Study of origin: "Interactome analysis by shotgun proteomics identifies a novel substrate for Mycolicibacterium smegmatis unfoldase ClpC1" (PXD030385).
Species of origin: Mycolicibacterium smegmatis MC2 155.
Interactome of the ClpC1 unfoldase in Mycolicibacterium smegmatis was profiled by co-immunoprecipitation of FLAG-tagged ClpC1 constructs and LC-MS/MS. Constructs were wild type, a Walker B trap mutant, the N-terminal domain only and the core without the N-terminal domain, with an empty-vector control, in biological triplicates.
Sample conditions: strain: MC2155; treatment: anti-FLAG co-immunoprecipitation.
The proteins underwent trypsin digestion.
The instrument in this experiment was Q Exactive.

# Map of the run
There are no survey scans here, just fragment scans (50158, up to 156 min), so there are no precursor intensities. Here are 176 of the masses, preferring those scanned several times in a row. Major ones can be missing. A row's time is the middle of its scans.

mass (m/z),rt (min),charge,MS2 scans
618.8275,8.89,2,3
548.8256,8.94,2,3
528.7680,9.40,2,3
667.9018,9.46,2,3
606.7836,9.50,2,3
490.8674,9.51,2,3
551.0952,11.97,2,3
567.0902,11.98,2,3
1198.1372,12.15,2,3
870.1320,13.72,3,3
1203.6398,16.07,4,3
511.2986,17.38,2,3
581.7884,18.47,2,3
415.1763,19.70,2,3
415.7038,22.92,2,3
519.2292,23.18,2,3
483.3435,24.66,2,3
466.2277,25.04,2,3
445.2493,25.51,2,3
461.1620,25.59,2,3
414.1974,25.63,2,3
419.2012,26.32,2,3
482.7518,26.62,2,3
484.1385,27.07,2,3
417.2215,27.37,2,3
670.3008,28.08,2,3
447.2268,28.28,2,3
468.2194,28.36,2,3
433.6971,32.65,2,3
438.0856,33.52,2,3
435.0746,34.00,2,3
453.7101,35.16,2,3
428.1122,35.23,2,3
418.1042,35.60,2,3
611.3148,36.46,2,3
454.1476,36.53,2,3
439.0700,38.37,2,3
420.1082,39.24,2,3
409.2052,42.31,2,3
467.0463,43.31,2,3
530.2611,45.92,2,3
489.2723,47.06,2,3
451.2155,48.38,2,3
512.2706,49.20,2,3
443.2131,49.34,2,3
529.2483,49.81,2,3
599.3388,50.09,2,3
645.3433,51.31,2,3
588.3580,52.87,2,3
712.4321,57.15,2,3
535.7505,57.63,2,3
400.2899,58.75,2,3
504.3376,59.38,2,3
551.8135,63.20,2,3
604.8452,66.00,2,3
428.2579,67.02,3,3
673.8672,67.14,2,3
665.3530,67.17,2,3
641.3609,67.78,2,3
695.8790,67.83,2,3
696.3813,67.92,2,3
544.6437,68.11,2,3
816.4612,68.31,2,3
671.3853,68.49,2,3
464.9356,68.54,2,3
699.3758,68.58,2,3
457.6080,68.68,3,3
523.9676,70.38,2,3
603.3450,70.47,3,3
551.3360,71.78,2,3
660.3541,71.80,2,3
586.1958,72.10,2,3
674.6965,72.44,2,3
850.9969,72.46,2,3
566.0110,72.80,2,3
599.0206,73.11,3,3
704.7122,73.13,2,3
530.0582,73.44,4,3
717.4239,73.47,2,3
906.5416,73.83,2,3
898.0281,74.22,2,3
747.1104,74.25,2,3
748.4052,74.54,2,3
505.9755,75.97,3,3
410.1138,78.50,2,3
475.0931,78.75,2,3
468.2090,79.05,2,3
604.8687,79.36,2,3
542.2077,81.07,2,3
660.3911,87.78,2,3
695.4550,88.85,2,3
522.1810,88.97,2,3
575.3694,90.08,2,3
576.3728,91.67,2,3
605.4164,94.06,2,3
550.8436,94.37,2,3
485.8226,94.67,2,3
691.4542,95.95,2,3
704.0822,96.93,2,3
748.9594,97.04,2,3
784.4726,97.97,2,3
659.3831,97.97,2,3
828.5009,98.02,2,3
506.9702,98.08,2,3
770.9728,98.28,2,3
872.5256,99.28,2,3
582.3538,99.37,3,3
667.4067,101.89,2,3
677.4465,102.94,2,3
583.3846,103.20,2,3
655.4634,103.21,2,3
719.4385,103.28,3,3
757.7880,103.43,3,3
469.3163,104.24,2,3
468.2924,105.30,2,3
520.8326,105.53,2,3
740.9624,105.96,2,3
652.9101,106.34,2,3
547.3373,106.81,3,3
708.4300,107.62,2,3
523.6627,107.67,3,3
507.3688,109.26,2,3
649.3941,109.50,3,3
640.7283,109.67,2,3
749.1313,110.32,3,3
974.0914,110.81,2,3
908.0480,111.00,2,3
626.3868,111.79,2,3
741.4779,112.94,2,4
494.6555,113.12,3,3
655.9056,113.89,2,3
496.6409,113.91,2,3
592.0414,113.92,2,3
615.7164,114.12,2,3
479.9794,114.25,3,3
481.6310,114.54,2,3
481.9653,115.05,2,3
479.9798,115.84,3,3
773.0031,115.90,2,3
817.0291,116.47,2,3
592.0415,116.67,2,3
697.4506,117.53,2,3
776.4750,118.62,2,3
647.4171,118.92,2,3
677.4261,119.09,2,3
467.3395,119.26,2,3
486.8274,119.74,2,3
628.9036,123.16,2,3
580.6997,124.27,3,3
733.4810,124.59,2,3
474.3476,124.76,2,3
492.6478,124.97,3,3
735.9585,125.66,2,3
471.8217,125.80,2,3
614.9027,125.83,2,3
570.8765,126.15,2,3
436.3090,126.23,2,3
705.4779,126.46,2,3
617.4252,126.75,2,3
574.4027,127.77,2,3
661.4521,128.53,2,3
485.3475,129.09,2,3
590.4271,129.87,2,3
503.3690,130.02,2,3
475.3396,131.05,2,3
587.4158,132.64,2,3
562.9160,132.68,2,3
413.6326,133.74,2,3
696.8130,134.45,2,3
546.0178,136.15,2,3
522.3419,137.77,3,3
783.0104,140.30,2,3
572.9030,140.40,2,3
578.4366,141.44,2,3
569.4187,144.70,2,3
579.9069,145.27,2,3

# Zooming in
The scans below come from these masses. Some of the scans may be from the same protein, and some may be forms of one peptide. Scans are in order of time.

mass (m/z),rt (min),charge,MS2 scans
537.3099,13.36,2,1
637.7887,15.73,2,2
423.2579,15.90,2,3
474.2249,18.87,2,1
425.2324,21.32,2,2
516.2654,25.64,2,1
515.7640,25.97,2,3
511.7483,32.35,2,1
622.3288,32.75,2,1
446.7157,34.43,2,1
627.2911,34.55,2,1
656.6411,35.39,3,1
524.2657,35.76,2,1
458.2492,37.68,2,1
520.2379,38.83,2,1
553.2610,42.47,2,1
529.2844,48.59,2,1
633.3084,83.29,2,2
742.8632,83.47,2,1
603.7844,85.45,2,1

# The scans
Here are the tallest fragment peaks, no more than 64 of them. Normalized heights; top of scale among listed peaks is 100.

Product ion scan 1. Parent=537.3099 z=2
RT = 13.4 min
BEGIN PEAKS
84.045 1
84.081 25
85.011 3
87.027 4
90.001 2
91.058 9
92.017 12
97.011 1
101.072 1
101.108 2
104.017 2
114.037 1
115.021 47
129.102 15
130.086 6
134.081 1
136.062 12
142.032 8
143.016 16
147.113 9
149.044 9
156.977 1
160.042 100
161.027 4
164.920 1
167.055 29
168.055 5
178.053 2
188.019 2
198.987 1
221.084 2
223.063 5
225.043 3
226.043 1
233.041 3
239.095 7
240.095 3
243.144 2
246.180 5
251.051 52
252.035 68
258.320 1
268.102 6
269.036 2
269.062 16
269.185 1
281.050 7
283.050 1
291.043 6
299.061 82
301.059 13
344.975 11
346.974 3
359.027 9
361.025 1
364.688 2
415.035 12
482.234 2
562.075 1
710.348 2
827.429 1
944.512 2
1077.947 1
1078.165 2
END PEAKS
Possible identities:
1) KNQQQTVVK selected as M+1 65%
Protein: Translation initiation factor IF-3 (infC, I7GC56), if the peptide is right
Peak annotations:
- y1, 147.113
- y2, 246.180
- y8, 944.512
- b2, 243.144
- b6++, 364.688
- b7, 827.429
- y1-H2O, 129.102
- y1-NH3, 130.086
- b4-NH3, 482.234
- b6-H2O, 710.348
- a1, 101.108
- immonium Q-NH3, 84.045
- immonium K-NH3, 84.081
- immonium Q, 101.072

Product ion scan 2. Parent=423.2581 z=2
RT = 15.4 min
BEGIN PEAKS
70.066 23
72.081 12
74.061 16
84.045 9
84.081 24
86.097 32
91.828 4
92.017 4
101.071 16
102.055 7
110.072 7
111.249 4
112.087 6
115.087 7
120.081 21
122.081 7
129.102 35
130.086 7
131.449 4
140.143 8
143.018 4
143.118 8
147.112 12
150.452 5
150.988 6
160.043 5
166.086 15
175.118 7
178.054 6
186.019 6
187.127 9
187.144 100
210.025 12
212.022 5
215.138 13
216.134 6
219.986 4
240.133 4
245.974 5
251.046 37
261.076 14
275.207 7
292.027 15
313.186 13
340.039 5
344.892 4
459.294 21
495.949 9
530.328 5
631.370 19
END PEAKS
Possible identities:
1) TLTAPSKK 80%
Protein: Acyl CoA dehydrogenase (MSMEI_6506, I7GBF0), if the peptide is right
Peak annotations:
- y1, 147.112
- y2, 275.207
- y4, 459.294
- y5, 530.328
- y6, 631.370
- b2, 215.138
- y1-H2O, 129.102
- y1-NH3, 130.086
- a1, 74.061
- a2, 187.144
- internal SK, 216.134
- internal PSK, 313.186
- immonium P, 70.066
- immonium K-NH3, 84.081
- immonium L/I, 86.097

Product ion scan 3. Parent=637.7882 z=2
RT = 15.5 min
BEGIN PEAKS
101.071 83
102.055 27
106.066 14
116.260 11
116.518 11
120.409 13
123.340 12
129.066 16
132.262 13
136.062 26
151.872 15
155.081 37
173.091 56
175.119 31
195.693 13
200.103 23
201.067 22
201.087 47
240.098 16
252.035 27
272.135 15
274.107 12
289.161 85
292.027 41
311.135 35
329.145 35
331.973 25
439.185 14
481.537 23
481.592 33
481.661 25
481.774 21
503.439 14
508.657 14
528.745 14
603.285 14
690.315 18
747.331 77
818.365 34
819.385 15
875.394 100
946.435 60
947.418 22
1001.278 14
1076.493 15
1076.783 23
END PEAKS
Possible identities:
1) AEQAGAGSAQDNR 99%
Protein: Small ribosomal subunit protein uS5 (rpsE, A0QSG6)
Peak annotations:
- y1, 175.119
- y2, 289.161
- y5, 603.285
- y6, 690.315
- y7, 747.331
- y8, 818.365
- y9, 875.394
- y10, 946.435
- b2, 201.087
- b3, 329.145
- y2-NH3, 272.135
- y11-H2O++, 528.745
- b3-H2O, 311.135
- a2, 173.091
- internal AG, 129.066
- internal QA, 200.103
- immonium Q, 101.071
- immonium E, 102.055

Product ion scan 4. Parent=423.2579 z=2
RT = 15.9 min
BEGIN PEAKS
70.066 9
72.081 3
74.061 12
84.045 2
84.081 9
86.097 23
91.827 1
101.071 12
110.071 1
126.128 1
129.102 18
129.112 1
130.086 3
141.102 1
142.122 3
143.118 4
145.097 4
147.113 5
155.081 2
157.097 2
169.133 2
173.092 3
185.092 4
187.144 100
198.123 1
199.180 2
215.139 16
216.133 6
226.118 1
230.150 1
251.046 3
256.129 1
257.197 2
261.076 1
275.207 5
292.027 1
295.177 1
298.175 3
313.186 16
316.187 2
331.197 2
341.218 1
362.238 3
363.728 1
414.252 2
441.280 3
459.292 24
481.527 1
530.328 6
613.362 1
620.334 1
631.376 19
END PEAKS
Possible identities:
1) TLTAPSKK 95%
Protein: Acyl CoA dehydrogenase (MSMEI_6506, I7GBF0)
Peak annotations:
- y1, 147.113
- y2, 275.207
- y3, 362.238
- y4, 459.292
- y4++, 230.150
- y5, 530.328
- y6, 631.376
- b2, 215.139
- b3, 316.187
- y1-H2O, 129.102
- y1-NH3, 130.086
- y2-H2O, 257.197
- y4-H2O, 441.280
- y6-H2O, 613.362
- y7-H2O++, 363.728
- b3-H2O, 298.175
- a1, 74.061
- a2, 187.144
- precursor-H2O++, 414.252
- internal TA-CO, 145.097
- internal TA-H2O, 155.081
- internal PS-CO, 157.097
- internal TA, 173.092
- internal PS, 185.092
- internal SK-H2O, 198.123
- internal SK, 216.133
- internal APS, 256.129
- internal PSK-H2O, 295.177
- internal PSK, 313.186
- immonium P, 70.066
- immonium K-NH3, 84.081
- immonium L/I, 86.097

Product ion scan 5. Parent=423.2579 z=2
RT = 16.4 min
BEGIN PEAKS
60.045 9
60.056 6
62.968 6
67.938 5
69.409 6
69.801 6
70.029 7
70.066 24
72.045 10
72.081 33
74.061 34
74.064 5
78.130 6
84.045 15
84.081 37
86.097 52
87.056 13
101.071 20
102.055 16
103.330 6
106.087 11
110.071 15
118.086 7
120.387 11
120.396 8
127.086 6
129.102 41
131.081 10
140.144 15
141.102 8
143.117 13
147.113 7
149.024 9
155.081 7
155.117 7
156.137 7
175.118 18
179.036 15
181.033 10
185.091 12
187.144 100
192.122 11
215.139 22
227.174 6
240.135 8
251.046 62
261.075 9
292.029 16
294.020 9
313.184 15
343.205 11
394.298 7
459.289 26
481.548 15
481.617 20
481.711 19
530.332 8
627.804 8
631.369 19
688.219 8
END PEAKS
Same precursor as scan 4. Shared peaks include that scan's b2, y1, y4, y5 and y6.
Possible identities:
1) TLTAPSKK 60%
Protein: Acyl CoA dehydrogenase (MSMEI_6506, I7GBF0), if the peptide is right
Peak annotations:
- y1, 147.113
- y4, 459.289
- y5, 530.332
- y6, 631.369
- b2, 215.139
- y1-H2O, 129.102
- a1, 74.061
- a2, 187.144
- internal PSK, 313.184
- immonium S, 60.045
- immonium P, 70.066
- immonium K-NH3, 84.081
- immonium L/I, 86.097

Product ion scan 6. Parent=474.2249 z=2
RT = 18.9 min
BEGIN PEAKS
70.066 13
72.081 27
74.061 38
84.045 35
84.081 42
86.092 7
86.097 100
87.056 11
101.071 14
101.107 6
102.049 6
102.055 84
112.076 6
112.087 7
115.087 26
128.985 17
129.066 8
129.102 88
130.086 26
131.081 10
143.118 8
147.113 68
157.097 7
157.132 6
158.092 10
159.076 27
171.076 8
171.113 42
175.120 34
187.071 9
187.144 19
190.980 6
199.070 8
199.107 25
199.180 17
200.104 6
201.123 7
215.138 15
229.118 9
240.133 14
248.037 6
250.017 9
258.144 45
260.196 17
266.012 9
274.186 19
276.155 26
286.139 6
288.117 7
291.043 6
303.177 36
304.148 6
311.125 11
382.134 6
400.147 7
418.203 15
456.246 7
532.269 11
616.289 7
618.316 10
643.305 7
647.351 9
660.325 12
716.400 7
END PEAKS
Possible identities:
1) TGEQEEVR 95%
Protein: Response regulator receiver modulated FAD-dependent pyridine nucleotide-disulfide oxidoreductase (MSMEI_1480, I7FGH9)
Peak annotations:
- y1, 175.120
- y2, 274.186
- y4, 532.269
- y5, 660.325
- b2, 159.076
- b3, 288.117
- y1-NH3, 158.092
- y5-NH3, 643.305
- a1, 74.061
- a2, 131.081
- immonium V, 72.081
- immonium E-H2O, 84.045
- immonium Q, 101.071
- immonium E, 102.055
- immonium R-NH3, 112.087

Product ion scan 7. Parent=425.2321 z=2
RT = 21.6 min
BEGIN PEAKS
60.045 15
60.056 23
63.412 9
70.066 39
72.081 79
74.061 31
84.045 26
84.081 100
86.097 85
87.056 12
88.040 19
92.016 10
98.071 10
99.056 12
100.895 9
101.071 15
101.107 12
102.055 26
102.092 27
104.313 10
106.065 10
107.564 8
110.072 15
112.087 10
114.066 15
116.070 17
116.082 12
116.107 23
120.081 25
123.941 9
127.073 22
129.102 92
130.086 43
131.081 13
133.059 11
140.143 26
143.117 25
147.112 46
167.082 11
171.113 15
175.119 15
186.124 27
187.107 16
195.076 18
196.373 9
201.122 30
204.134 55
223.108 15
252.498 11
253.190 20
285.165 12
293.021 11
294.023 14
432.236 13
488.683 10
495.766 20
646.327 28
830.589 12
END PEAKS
Possible identities:
1) RQFVDGK 35%
Protein: Ketol-acid reductoisomerase (NADP(+)) (ilvC, A0QUX8), if the peptide is right
Peak annotations:
- y1, 147.112
- y2, 204.134
- b2, 285.165
- b3, 432.236
- b5, 646.327
- y1-H2O, 129.102
- y1-NH3, 130.086
- y2-H2O, 186.124
- y2-NH3, 187.107
- immonium V, 72.081
- immonium Q-NH3, 84.045
- immonium K-NH3, 84.081
- immonium D, 88.040
- immonium Q, 101.071
- immonium K, 101.107
- immonium R-NH3, 112.087
- immonium F, 120.081

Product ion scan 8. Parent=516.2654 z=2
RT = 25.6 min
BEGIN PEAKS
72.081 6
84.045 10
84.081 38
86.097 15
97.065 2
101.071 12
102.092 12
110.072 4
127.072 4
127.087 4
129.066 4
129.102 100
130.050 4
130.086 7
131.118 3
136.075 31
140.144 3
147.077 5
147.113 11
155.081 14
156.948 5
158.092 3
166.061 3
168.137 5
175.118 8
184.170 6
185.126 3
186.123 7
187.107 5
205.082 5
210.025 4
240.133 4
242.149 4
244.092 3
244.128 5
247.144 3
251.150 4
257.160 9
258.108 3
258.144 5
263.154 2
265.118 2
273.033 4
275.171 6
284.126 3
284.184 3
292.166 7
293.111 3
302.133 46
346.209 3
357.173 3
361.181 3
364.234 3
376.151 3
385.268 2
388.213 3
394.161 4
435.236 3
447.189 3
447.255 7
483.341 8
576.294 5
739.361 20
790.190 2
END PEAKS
Possible identities:
1) YKYETAQK selected as M+1 99%
Protein: Translation initiation factor IF-3 (infC, I7GC56)
Peak annotations:
- y1, 147.113
- y2, 275.171
- y3, 346.209
- y4, 447.255
- y5, 576.294
- y6, 739.361
- b2, 292.166
- y1-H2O, 129.102
- y1-NH3, 130.086
- y2-H2O, 257.160
- y2-NH3, 258.144
- y6-H2O++, 361.181
- b4-NH3++, 284.126
- internal ETA, 302.133
- internal YET-H2O, 376.151
- internal YET, 394.161
- immonium E-H2O, 84.045
- immonium K-NH3, 84.081
- immonium Q, 101.071
- immonium Y, 136.075

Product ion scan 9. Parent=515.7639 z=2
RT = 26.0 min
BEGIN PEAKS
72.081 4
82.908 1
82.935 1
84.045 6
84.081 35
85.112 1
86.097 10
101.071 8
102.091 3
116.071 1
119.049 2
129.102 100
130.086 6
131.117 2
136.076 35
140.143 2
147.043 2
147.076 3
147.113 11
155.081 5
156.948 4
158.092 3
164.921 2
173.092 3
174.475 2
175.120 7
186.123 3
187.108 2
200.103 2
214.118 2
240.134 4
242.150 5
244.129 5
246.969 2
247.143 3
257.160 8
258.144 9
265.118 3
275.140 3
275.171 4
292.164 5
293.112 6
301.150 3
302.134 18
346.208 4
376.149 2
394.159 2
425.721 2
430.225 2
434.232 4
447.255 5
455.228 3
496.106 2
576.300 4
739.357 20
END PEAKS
Possible identities:
1) YKYETAQK 99%
Protein: Translation initiation factor IF-3 (infC, I7GC56)
Peak annotations:
- y1, 147.113
- y2, 275.171
- y3, 346.208
- y4, 447.255
- y5, 576.300
- y6, 739.357
- y7++, 434.232
- b2, 292.164
- b3, 455.228
- y1-H2O, 129.102
- y1-NH3, 130.086
- y2-H2O, 257.160
- y2-NH3, 258.144
- y4-NH3, 430.225
- y7-NH3++, 425.721
- b2-NH3, 275.140
- internal TAQ, 301.150
- internal ETA, 302.134
- internal YET-H2O, 376.149
- internal YET, 394.159
- immonium E-H2O, 84.045
- immonium K-NH3, 84.081
- immonium Q, 101.071
- immonium Y, 136.076

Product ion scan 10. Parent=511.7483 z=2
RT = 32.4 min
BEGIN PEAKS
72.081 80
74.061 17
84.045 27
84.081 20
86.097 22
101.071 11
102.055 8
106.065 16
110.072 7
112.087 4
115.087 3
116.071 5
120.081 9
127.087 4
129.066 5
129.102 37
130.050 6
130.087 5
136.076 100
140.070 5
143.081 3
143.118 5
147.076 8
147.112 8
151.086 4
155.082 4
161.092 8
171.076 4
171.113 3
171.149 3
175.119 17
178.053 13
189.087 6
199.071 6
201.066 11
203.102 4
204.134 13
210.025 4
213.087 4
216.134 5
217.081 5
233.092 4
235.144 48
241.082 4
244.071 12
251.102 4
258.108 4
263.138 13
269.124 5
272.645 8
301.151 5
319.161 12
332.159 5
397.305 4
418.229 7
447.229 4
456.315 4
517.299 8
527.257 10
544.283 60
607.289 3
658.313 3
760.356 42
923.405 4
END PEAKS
Possible identities:
1) VYSEPGNTR 98%
Protein: histidine kinase (MSMEG_1515, A0QSK9)
Peak annotations:
- y1, 175.119
- y4, 447.229
- y5, 544.283
- y5++, 272.645
- y7, 760.356
- b2, 263.138
- y5-NH3, 527.257
- b3-H2O, 332.159
- a2, 235.144
- internal PG-CO, 127.087
- internal PG, 155.082
- internal SE-CO, 189.087
- internal SE-H2O, 199.071
- internal SE, 217.081
- internal YS-H2O, 233.092
- internal YS, 251.102
- internal PGN, 269.124
- immonium V, 72.081
- immonium T, 74.061
- immonium E-H2O, 84.045
- immonium E, 102.055
- immonium R-NH3, 112.087
- immonium Y, 136.076

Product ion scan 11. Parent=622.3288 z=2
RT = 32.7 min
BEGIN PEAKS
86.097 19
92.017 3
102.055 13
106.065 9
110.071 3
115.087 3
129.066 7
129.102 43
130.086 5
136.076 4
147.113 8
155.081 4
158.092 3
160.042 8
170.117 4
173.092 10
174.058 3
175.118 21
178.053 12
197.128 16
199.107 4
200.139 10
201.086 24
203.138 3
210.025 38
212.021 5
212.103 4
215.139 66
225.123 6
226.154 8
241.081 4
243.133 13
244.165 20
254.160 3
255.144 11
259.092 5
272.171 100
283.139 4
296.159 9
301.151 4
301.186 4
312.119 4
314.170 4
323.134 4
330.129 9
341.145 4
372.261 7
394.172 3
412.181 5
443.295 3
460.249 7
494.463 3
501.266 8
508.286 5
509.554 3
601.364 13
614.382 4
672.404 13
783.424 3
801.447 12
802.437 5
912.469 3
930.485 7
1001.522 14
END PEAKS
Possible identities:
1) EIAEEAGTAKPK 99%
Protein: Transcriptional regulator, TetR family (MSMEI_0999, I7FAZ6)
Peak annotations:
- y1, 147.113
- y2, 244.165
- y3, 372.261
- y4, 443.295
- y6, 601.364
- y6++, 301.186
- y7, 672.404
- y8, 801.447
- y9, 930.485
- y10, 1001.522
- y10++, 501.266
- b2, 243.133
- b3, 314.170
- y1-H2O, 129.102
- y1-NH3, 130.086
- y2-H2O, 226.154
- y8-H2O, 783.424
- y9-H2O, 912.469
- b2-H2O, 225.123
- b3-H2O, 296.159
- a1, 102.055
- a2, 215.139
- internal AGTA, 301.151
- internal AEE-H2O, 312.119
- internal AEE, 330.129
- immonium L/I, 86.097

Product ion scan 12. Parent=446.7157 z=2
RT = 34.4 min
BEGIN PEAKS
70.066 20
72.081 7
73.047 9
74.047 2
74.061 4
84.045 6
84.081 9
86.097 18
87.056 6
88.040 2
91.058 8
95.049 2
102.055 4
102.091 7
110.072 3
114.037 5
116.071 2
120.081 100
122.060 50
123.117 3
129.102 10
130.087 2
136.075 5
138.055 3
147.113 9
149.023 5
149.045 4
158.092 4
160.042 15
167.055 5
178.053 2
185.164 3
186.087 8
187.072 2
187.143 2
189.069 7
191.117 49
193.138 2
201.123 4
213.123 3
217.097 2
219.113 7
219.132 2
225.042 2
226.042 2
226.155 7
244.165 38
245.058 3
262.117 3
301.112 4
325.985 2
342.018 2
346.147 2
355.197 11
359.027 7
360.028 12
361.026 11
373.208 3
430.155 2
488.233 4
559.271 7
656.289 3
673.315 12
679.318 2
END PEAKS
Possible identities:
1) AFNADEPK selected as M+1 99%
Protein: Response regulator receiver modulated FAD-dependent pyridine nucleotide-disulfide oxidoreductase (MSMEI_1480, I7FGH9)
Peak annotations:
- y1, 147.113
- y2, 244.165
- y3, 373.208
- y4, 488.233
- y5, 559.271
- y6, 673.315
- b2, 219.113
- y1-H2O, 129.102
- y1-NH3, 130.087
- y2-H2O, 226.155
- y3-H2O, 355.197
- y6-NH3, 656.289
- a2, 191.117
- internal NA-CO, 158.092
- internal NA, 186.087
- internal AD, 187.072
- internal FN, 262.117
- internal NAD, 301.112
- internal NADE, 430.155
- immonium P, 70.066
- immonium E-H2O, 84.045
- immonium K-NH3, 84.081
- immonium N, 87.056
- immonium D, 88.040
- immonium E, 102.055
- immonium F, 120.081

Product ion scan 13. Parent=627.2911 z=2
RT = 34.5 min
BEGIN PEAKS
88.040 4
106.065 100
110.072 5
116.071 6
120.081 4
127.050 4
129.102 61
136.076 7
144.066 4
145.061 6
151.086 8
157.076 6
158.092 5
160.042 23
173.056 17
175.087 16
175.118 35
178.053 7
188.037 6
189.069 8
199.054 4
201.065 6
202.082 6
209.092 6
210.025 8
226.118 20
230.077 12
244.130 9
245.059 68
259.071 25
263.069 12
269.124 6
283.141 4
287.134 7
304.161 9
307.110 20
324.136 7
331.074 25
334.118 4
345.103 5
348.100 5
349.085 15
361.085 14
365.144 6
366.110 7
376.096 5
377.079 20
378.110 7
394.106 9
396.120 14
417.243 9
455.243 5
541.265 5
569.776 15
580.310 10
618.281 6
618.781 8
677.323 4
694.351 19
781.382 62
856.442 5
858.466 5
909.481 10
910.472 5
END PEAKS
Possible identities:
1) DGGDKSNYIER 99%
Protein: Small ribosomal subunit protein uS5 (rpsE, A0QSG6)
Peak annotations:
- y1, 175.118
- y2, 304.161
- y3, 417.243
- y4, 580.310
- y5, 694.351
- y6, 781.382
- y7, 909.481
- y7++, 455.243
- y9++, 541.265
- y10++, 569.776
- b2, 173.056
- b3, 230.077
- b4, 345.103
- y1-NH3, 158.092
- y2-NH3, 287.134
- y5-NH3, 677.323
- a1, 88.040
- a2, 145.061
- a3, 202.082
- precursor-H2O++, 618.281
- precursor-NH3++, 618.781
- internal SNY, 365.144
- immonium Y, 136.076

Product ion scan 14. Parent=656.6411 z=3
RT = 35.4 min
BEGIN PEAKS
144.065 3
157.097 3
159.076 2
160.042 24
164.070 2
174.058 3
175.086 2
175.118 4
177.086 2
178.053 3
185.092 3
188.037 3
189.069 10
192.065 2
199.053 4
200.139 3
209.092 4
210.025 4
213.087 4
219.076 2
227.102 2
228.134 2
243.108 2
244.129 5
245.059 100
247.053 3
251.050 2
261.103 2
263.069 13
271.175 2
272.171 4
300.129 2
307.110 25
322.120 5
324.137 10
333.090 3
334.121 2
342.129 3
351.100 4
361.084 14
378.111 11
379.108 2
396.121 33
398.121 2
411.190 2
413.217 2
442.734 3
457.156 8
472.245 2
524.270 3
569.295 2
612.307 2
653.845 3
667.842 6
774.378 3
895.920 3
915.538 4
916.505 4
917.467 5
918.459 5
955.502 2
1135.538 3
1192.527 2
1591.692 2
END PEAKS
Possible identities:
1) AKAAEQAERPGGPAPDEDAS selected as M+1 75%
Protein: Translation initiation factor IF-3 (infC, I7GC56), if the peptide is right
Peak annotations:
- y2, 177.086
- b2, 200.139
- b3, 271.175
- b9, 955.502
- b14++, 667.842
- b18++, 895.920
- y2-H2O, 159.076

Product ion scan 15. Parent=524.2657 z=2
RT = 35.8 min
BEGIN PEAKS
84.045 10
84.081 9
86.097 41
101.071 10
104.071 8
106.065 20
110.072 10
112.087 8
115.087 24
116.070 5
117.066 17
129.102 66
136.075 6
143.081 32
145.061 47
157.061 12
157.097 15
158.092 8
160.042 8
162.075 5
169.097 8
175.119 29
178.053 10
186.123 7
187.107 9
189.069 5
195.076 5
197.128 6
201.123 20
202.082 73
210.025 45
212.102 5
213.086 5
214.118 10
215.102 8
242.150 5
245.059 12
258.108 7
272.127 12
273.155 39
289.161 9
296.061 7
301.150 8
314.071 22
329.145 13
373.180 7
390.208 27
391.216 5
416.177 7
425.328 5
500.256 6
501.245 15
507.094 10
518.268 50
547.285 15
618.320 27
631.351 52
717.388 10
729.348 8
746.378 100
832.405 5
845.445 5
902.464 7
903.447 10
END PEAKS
Possible identities:
1) SGGVDIQTNR selected as M+1 99%
Protein: histidine kinase (MSMEG_1515, A0QSK9)
Peak annotations:
- y1, 175.119
- y2, 289.161
- y3, 390.208
- y4, 518.268
- y5, 631.351
- y6, 746.378
- y7, 845.445
- y8, 902.464
- b2, 145.061
- b3, 202.082
- b4, 301.150
- b5, 416.177
- y1-NH3, 158.092
- y3-NH3, 373.180
- y4-H2O, 500.256
- y4-NH3, 501.245
- y6-NH3, 729.348
- a2, 117.066
- a4, 273.155
- internal GV-CO, 129.102
- internal GV, 157.097
- internal VD-CO, 187.107
- internal GGV, 214.118
- internal VD, 215.102
- internal IQ, 242.150
- internal GGVD, 329.145
- immonium Q-NH3, 84.045
- immonium L/I, 86.097
- immonium Q, 101.071
- immonium R-NH3, 112.087

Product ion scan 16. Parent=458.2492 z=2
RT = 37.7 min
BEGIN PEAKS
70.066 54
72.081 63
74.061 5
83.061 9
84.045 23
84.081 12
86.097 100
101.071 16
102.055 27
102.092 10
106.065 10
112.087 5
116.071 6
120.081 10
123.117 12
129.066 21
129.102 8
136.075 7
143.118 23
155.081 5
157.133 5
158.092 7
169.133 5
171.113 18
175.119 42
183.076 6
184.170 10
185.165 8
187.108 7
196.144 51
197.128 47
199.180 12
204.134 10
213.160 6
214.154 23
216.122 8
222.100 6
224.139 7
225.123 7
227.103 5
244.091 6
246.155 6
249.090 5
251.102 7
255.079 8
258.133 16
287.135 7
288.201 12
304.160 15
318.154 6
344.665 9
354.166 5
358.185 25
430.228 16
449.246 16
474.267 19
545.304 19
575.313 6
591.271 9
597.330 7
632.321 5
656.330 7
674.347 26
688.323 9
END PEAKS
Possible identities:
1) QIEAGIER 99%
Protein: Fumarate hydratase class II (fumC, A0R2U8)
Peak annotations:
- y1, 175.119
- y2, 304.160
- y4, 474.267
- y5, 545.304
- y6, 674.347
- y1-NH3, 158.092
- y2-NH3, 287.135
- y6-H2O, 656.330
- b2-H2O, 224.139
- b2-NH3, 225.123
- b3-NH3, 354.166
- a1, 101.071
- a2, 214.154
- precursor-H2O++, 449.246
- immonium E-H2O, 84.045
- immonium L/I, 86.097
- immonium E, 102.055
- immonium R-NH3, 112.087

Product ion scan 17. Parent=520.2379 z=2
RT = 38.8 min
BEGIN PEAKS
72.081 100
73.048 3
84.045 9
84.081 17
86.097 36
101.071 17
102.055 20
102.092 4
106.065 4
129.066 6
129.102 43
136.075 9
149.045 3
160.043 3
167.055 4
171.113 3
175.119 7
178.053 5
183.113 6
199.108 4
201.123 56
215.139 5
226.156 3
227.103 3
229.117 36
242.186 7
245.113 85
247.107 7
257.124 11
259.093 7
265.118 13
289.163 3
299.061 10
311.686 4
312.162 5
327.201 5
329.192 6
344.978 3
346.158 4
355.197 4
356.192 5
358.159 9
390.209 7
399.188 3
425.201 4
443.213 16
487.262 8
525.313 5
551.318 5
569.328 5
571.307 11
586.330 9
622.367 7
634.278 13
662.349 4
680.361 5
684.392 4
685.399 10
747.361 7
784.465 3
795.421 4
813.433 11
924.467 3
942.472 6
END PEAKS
Possible identities:
1) EYLDETGGR 98%
Protein: Uncharacterized oxidoreductase MSMEG_1603/MSMEI_1564 (MSMEG_1603, A0QSU4)
Peak annotations:
- y1, 175.119
- y3, 289.163
- y4, 390.209
- y6, 634.278
- y7, 747.361
- a1, 102.055
- a2, 265.118
- immonium E-H2O, 84.045
- immonium L/I, 86.097
- immonium Y, 136.075

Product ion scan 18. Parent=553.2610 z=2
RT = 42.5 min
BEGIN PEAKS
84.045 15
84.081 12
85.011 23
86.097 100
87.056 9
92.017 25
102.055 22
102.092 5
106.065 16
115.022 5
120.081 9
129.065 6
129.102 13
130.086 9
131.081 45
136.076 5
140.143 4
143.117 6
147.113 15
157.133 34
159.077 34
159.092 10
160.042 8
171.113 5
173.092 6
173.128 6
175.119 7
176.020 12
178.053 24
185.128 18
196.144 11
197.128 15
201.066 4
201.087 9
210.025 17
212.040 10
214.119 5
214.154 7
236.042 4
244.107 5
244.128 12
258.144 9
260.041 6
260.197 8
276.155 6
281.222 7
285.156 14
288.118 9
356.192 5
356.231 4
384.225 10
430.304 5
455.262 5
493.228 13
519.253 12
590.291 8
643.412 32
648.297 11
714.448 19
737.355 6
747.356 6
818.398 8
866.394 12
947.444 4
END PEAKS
Possible identities:
1) SAEAVEGWEK 99%
Protein: citrate synthase (unknown stereospecificity) (MSMEG_5676, A0R421)
Peak annotations:
- y1, 147.113
- y2, 276.155
- y4, 519.253
- y5, 648.297
- y7, 818.398
- y8, 947.444
- b2, 159.077
- b3, 288.118
- y1-H2O, 129.102
- y1-NH3, 130.086
- y2-H2O, 258.144
- a2, 131.081
- immonium E-H2O, 84.045
- immonium K-NH3, 84.081
- immonium E, 102.055
- immonium W, 159.092

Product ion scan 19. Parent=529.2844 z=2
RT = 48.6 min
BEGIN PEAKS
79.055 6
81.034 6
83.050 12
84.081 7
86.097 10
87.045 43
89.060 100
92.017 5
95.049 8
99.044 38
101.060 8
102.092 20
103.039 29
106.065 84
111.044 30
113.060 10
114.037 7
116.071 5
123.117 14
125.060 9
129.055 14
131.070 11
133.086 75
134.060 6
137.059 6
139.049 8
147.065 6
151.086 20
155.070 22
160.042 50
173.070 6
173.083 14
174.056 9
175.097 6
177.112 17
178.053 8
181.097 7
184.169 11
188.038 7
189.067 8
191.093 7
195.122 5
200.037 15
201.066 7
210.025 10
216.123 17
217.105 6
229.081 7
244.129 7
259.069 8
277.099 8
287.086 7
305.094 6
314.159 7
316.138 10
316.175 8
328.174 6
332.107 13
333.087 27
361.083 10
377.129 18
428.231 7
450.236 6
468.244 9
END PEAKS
Possible identities: no peptide assigned

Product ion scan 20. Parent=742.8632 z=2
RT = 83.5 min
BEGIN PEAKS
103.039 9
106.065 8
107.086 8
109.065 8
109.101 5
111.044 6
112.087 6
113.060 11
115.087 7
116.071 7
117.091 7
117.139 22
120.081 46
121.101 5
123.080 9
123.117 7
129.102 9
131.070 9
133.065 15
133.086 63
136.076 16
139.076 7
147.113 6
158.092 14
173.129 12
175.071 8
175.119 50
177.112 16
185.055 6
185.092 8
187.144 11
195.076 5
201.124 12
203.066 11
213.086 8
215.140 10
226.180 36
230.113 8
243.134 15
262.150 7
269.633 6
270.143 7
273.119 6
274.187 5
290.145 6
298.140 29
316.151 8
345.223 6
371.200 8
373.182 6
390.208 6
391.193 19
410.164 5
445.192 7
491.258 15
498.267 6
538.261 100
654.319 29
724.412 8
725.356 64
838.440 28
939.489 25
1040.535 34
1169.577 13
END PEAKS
Possible identities:
1) DSLETTIAYTQSR 99%
Protein: Acyl CoA dehydrogenase (MSMEI_6506, I7GBF0)
Peak annotations:
- y1, 175.119
- y2, 262.150
- y3, 390.208
- y4, 491.258
- y5, 654.319
- y6, 725.356
- y7, 838.440
- y8, 939.489
- y9, 1040.535
- y10, 1169.577
- b2, 203.066
- b3, 316.151
- b4, 445.192
- y1-NH3, 158.092
- y3-NH3, 373.182
- b2-H2O, 185.055
- b3-H2O, 298.140
- a2, 175.071
- immonium R-NH3, 112.087
- immonium Y, 136.076

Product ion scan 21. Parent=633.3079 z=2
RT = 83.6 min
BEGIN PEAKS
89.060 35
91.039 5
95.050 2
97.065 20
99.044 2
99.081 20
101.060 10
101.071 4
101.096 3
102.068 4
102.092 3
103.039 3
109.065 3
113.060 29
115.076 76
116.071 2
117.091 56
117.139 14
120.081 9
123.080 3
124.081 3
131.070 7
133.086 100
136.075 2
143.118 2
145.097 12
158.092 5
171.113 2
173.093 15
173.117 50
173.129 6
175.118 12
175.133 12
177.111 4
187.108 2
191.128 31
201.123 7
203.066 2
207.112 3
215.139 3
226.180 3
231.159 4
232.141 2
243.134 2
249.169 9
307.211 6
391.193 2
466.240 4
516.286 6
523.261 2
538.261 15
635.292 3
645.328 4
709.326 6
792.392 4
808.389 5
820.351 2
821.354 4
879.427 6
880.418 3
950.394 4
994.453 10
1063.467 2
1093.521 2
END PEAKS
Possible identities:
1) TAVDSFEAQAAR 99%
Protein: Fumarate hydratase class II (fumC, A0R2U8)
Peak annotations:
- y1, 175.118
- y5, 516.286
- y6, 645.328
- y7, 792.392
- y8, 879.427
- y9, 994.453
- y10, 1093.521
- b2, 173.093
- y1-NH3, 158.092
- y10-H2O++, 538.261
- a2, 145.097
- immonium Q, 101.071
- immonium F, 120.081

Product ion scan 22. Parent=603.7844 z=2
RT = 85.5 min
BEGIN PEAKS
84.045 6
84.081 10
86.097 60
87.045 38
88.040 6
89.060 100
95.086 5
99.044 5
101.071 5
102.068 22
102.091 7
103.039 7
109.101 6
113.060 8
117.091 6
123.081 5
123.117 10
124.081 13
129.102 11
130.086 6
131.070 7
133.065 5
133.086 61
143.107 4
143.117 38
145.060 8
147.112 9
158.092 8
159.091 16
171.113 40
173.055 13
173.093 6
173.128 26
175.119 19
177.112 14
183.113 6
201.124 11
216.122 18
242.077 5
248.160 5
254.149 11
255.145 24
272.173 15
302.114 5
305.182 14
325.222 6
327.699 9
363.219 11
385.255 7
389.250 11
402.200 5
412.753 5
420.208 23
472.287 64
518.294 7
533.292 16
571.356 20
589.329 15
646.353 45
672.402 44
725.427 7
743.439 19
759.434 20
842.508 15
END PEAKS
Possible identities:
1) DGSDWILN(deam)GTK 90%
Protein: Acyl CoA dehydrogenase (MSMEI_6506, I7GBF0)
Peak annotations:
- y1, 147.112
- y2, 248.160
- y3, 305.182
- y4, 420.208
- y5, 533.292
- b2, 173.055
- y1-H2O, 129.102
- y1-NH3, 130.086
- y4-H2O, 402.200
- b3-H2O, 242.077
- a1, 88.040
- a2, 145.060
- immonium K-NH3, 84.081
- immonium L/I, 86.097
- immonium W, 159.091

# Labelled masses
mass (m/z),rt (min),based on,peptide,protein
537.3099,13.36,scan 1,KNQQQTVVK selected as M+1 (uncertain),"infC, if the peptide is right"
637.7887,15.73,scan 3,AEQAGAGSAQDNR,rpsE
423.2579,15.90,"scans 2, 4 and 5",TLTAPSKK,Acyl CoA dehydrogenase (I7GBF0)
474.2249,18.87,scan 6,TGEQEEVR,Response regulator receiver modulated FAD-dependent pyridine nucleotide-disulfide oxidoreductase (I7FGH9)
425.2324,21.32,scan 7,RQFVDGK (only a guess),"ilvC, if the peptide is right"
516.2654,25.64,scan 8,YKYETAQK selected as M+1,infC
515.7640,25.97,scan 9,YKYETAQK,infC
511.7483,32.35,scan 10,VYSEPGNTR,histidine kinase (A0QSK9)
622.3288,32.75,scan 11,EIAEEAGTAKPK,"Transcriptional regulator, TetR family (I7FAZ6)"
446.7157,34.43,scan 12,AFNADEPK selected as M+1,Response regulator receiver modulated FAD-dependent pyridine nucleotide-disulfide oxidoreductase (I7FGH9)
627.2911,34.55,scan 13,DGGDKSNYIER,rpsE
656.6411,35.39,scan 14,AKAAEQAERPGGPAPDEDAS selected as M+1 (uncertain),"infC, if the peptide is right"
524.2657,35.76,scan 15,SGGVDIQTNR selected as M+1,histidine kinase (A0QSK9)
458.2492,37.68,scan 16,QIEAGIER,fumC
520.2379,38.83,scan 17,EYLDETGGR,MSMEG_1603
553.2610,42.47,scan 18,SAEAVEGWEK,citrate synthase (unknown stereospecificity) (A0R421)
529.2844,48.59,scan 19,no label,-
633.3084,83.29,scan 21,TAVDSFEAQAAR,fumC
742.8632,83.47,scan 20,DSLETTIAYTQSR,Acyl CoA dehydrogenase (I7GBF0)
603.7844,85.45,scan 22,DGSDWILN(deam)GTK,Acyl CoA dehydrogenase (I7GBF0)

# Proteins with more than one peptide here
- Scans 3 and 13: 2 peptides of Small ribosomal subunit protein uS5 (rpsE, A0QSG6). These scans cover residues 2-14 and 29-39 of its 214 residues.
- Scans 4, 20 and 22: 3 peptides of Acyl CoA dehydrogenase (MSMEI_6506, I7GBF0). These scans cover residues 2-9, 162-172 and 268-280 of its 397 residues. Scans 2 and 5 may belong here too.
- Scans 6 and 12: 2 peptides of Response regulator receiver modulated FAD-dependent pyridine nucleotide-disulfide oxidoreductase (MSMEI_1480, I7FGH9). These scans cover residues 178-185 and 464-471 of its 563 residues.
- Scans 10 and 15: 2 peptides of histidine kinase (MSMEG_1515, A0QSK9). These scans cover residues 65-74 and 464-472 of its 490 residues.
- Scans 16 and 21: 2 peptides of Fumarate hydratase class II (fumC, A0R2U8). These scans cover residues 204-211 and 258-269 of its 468 residues.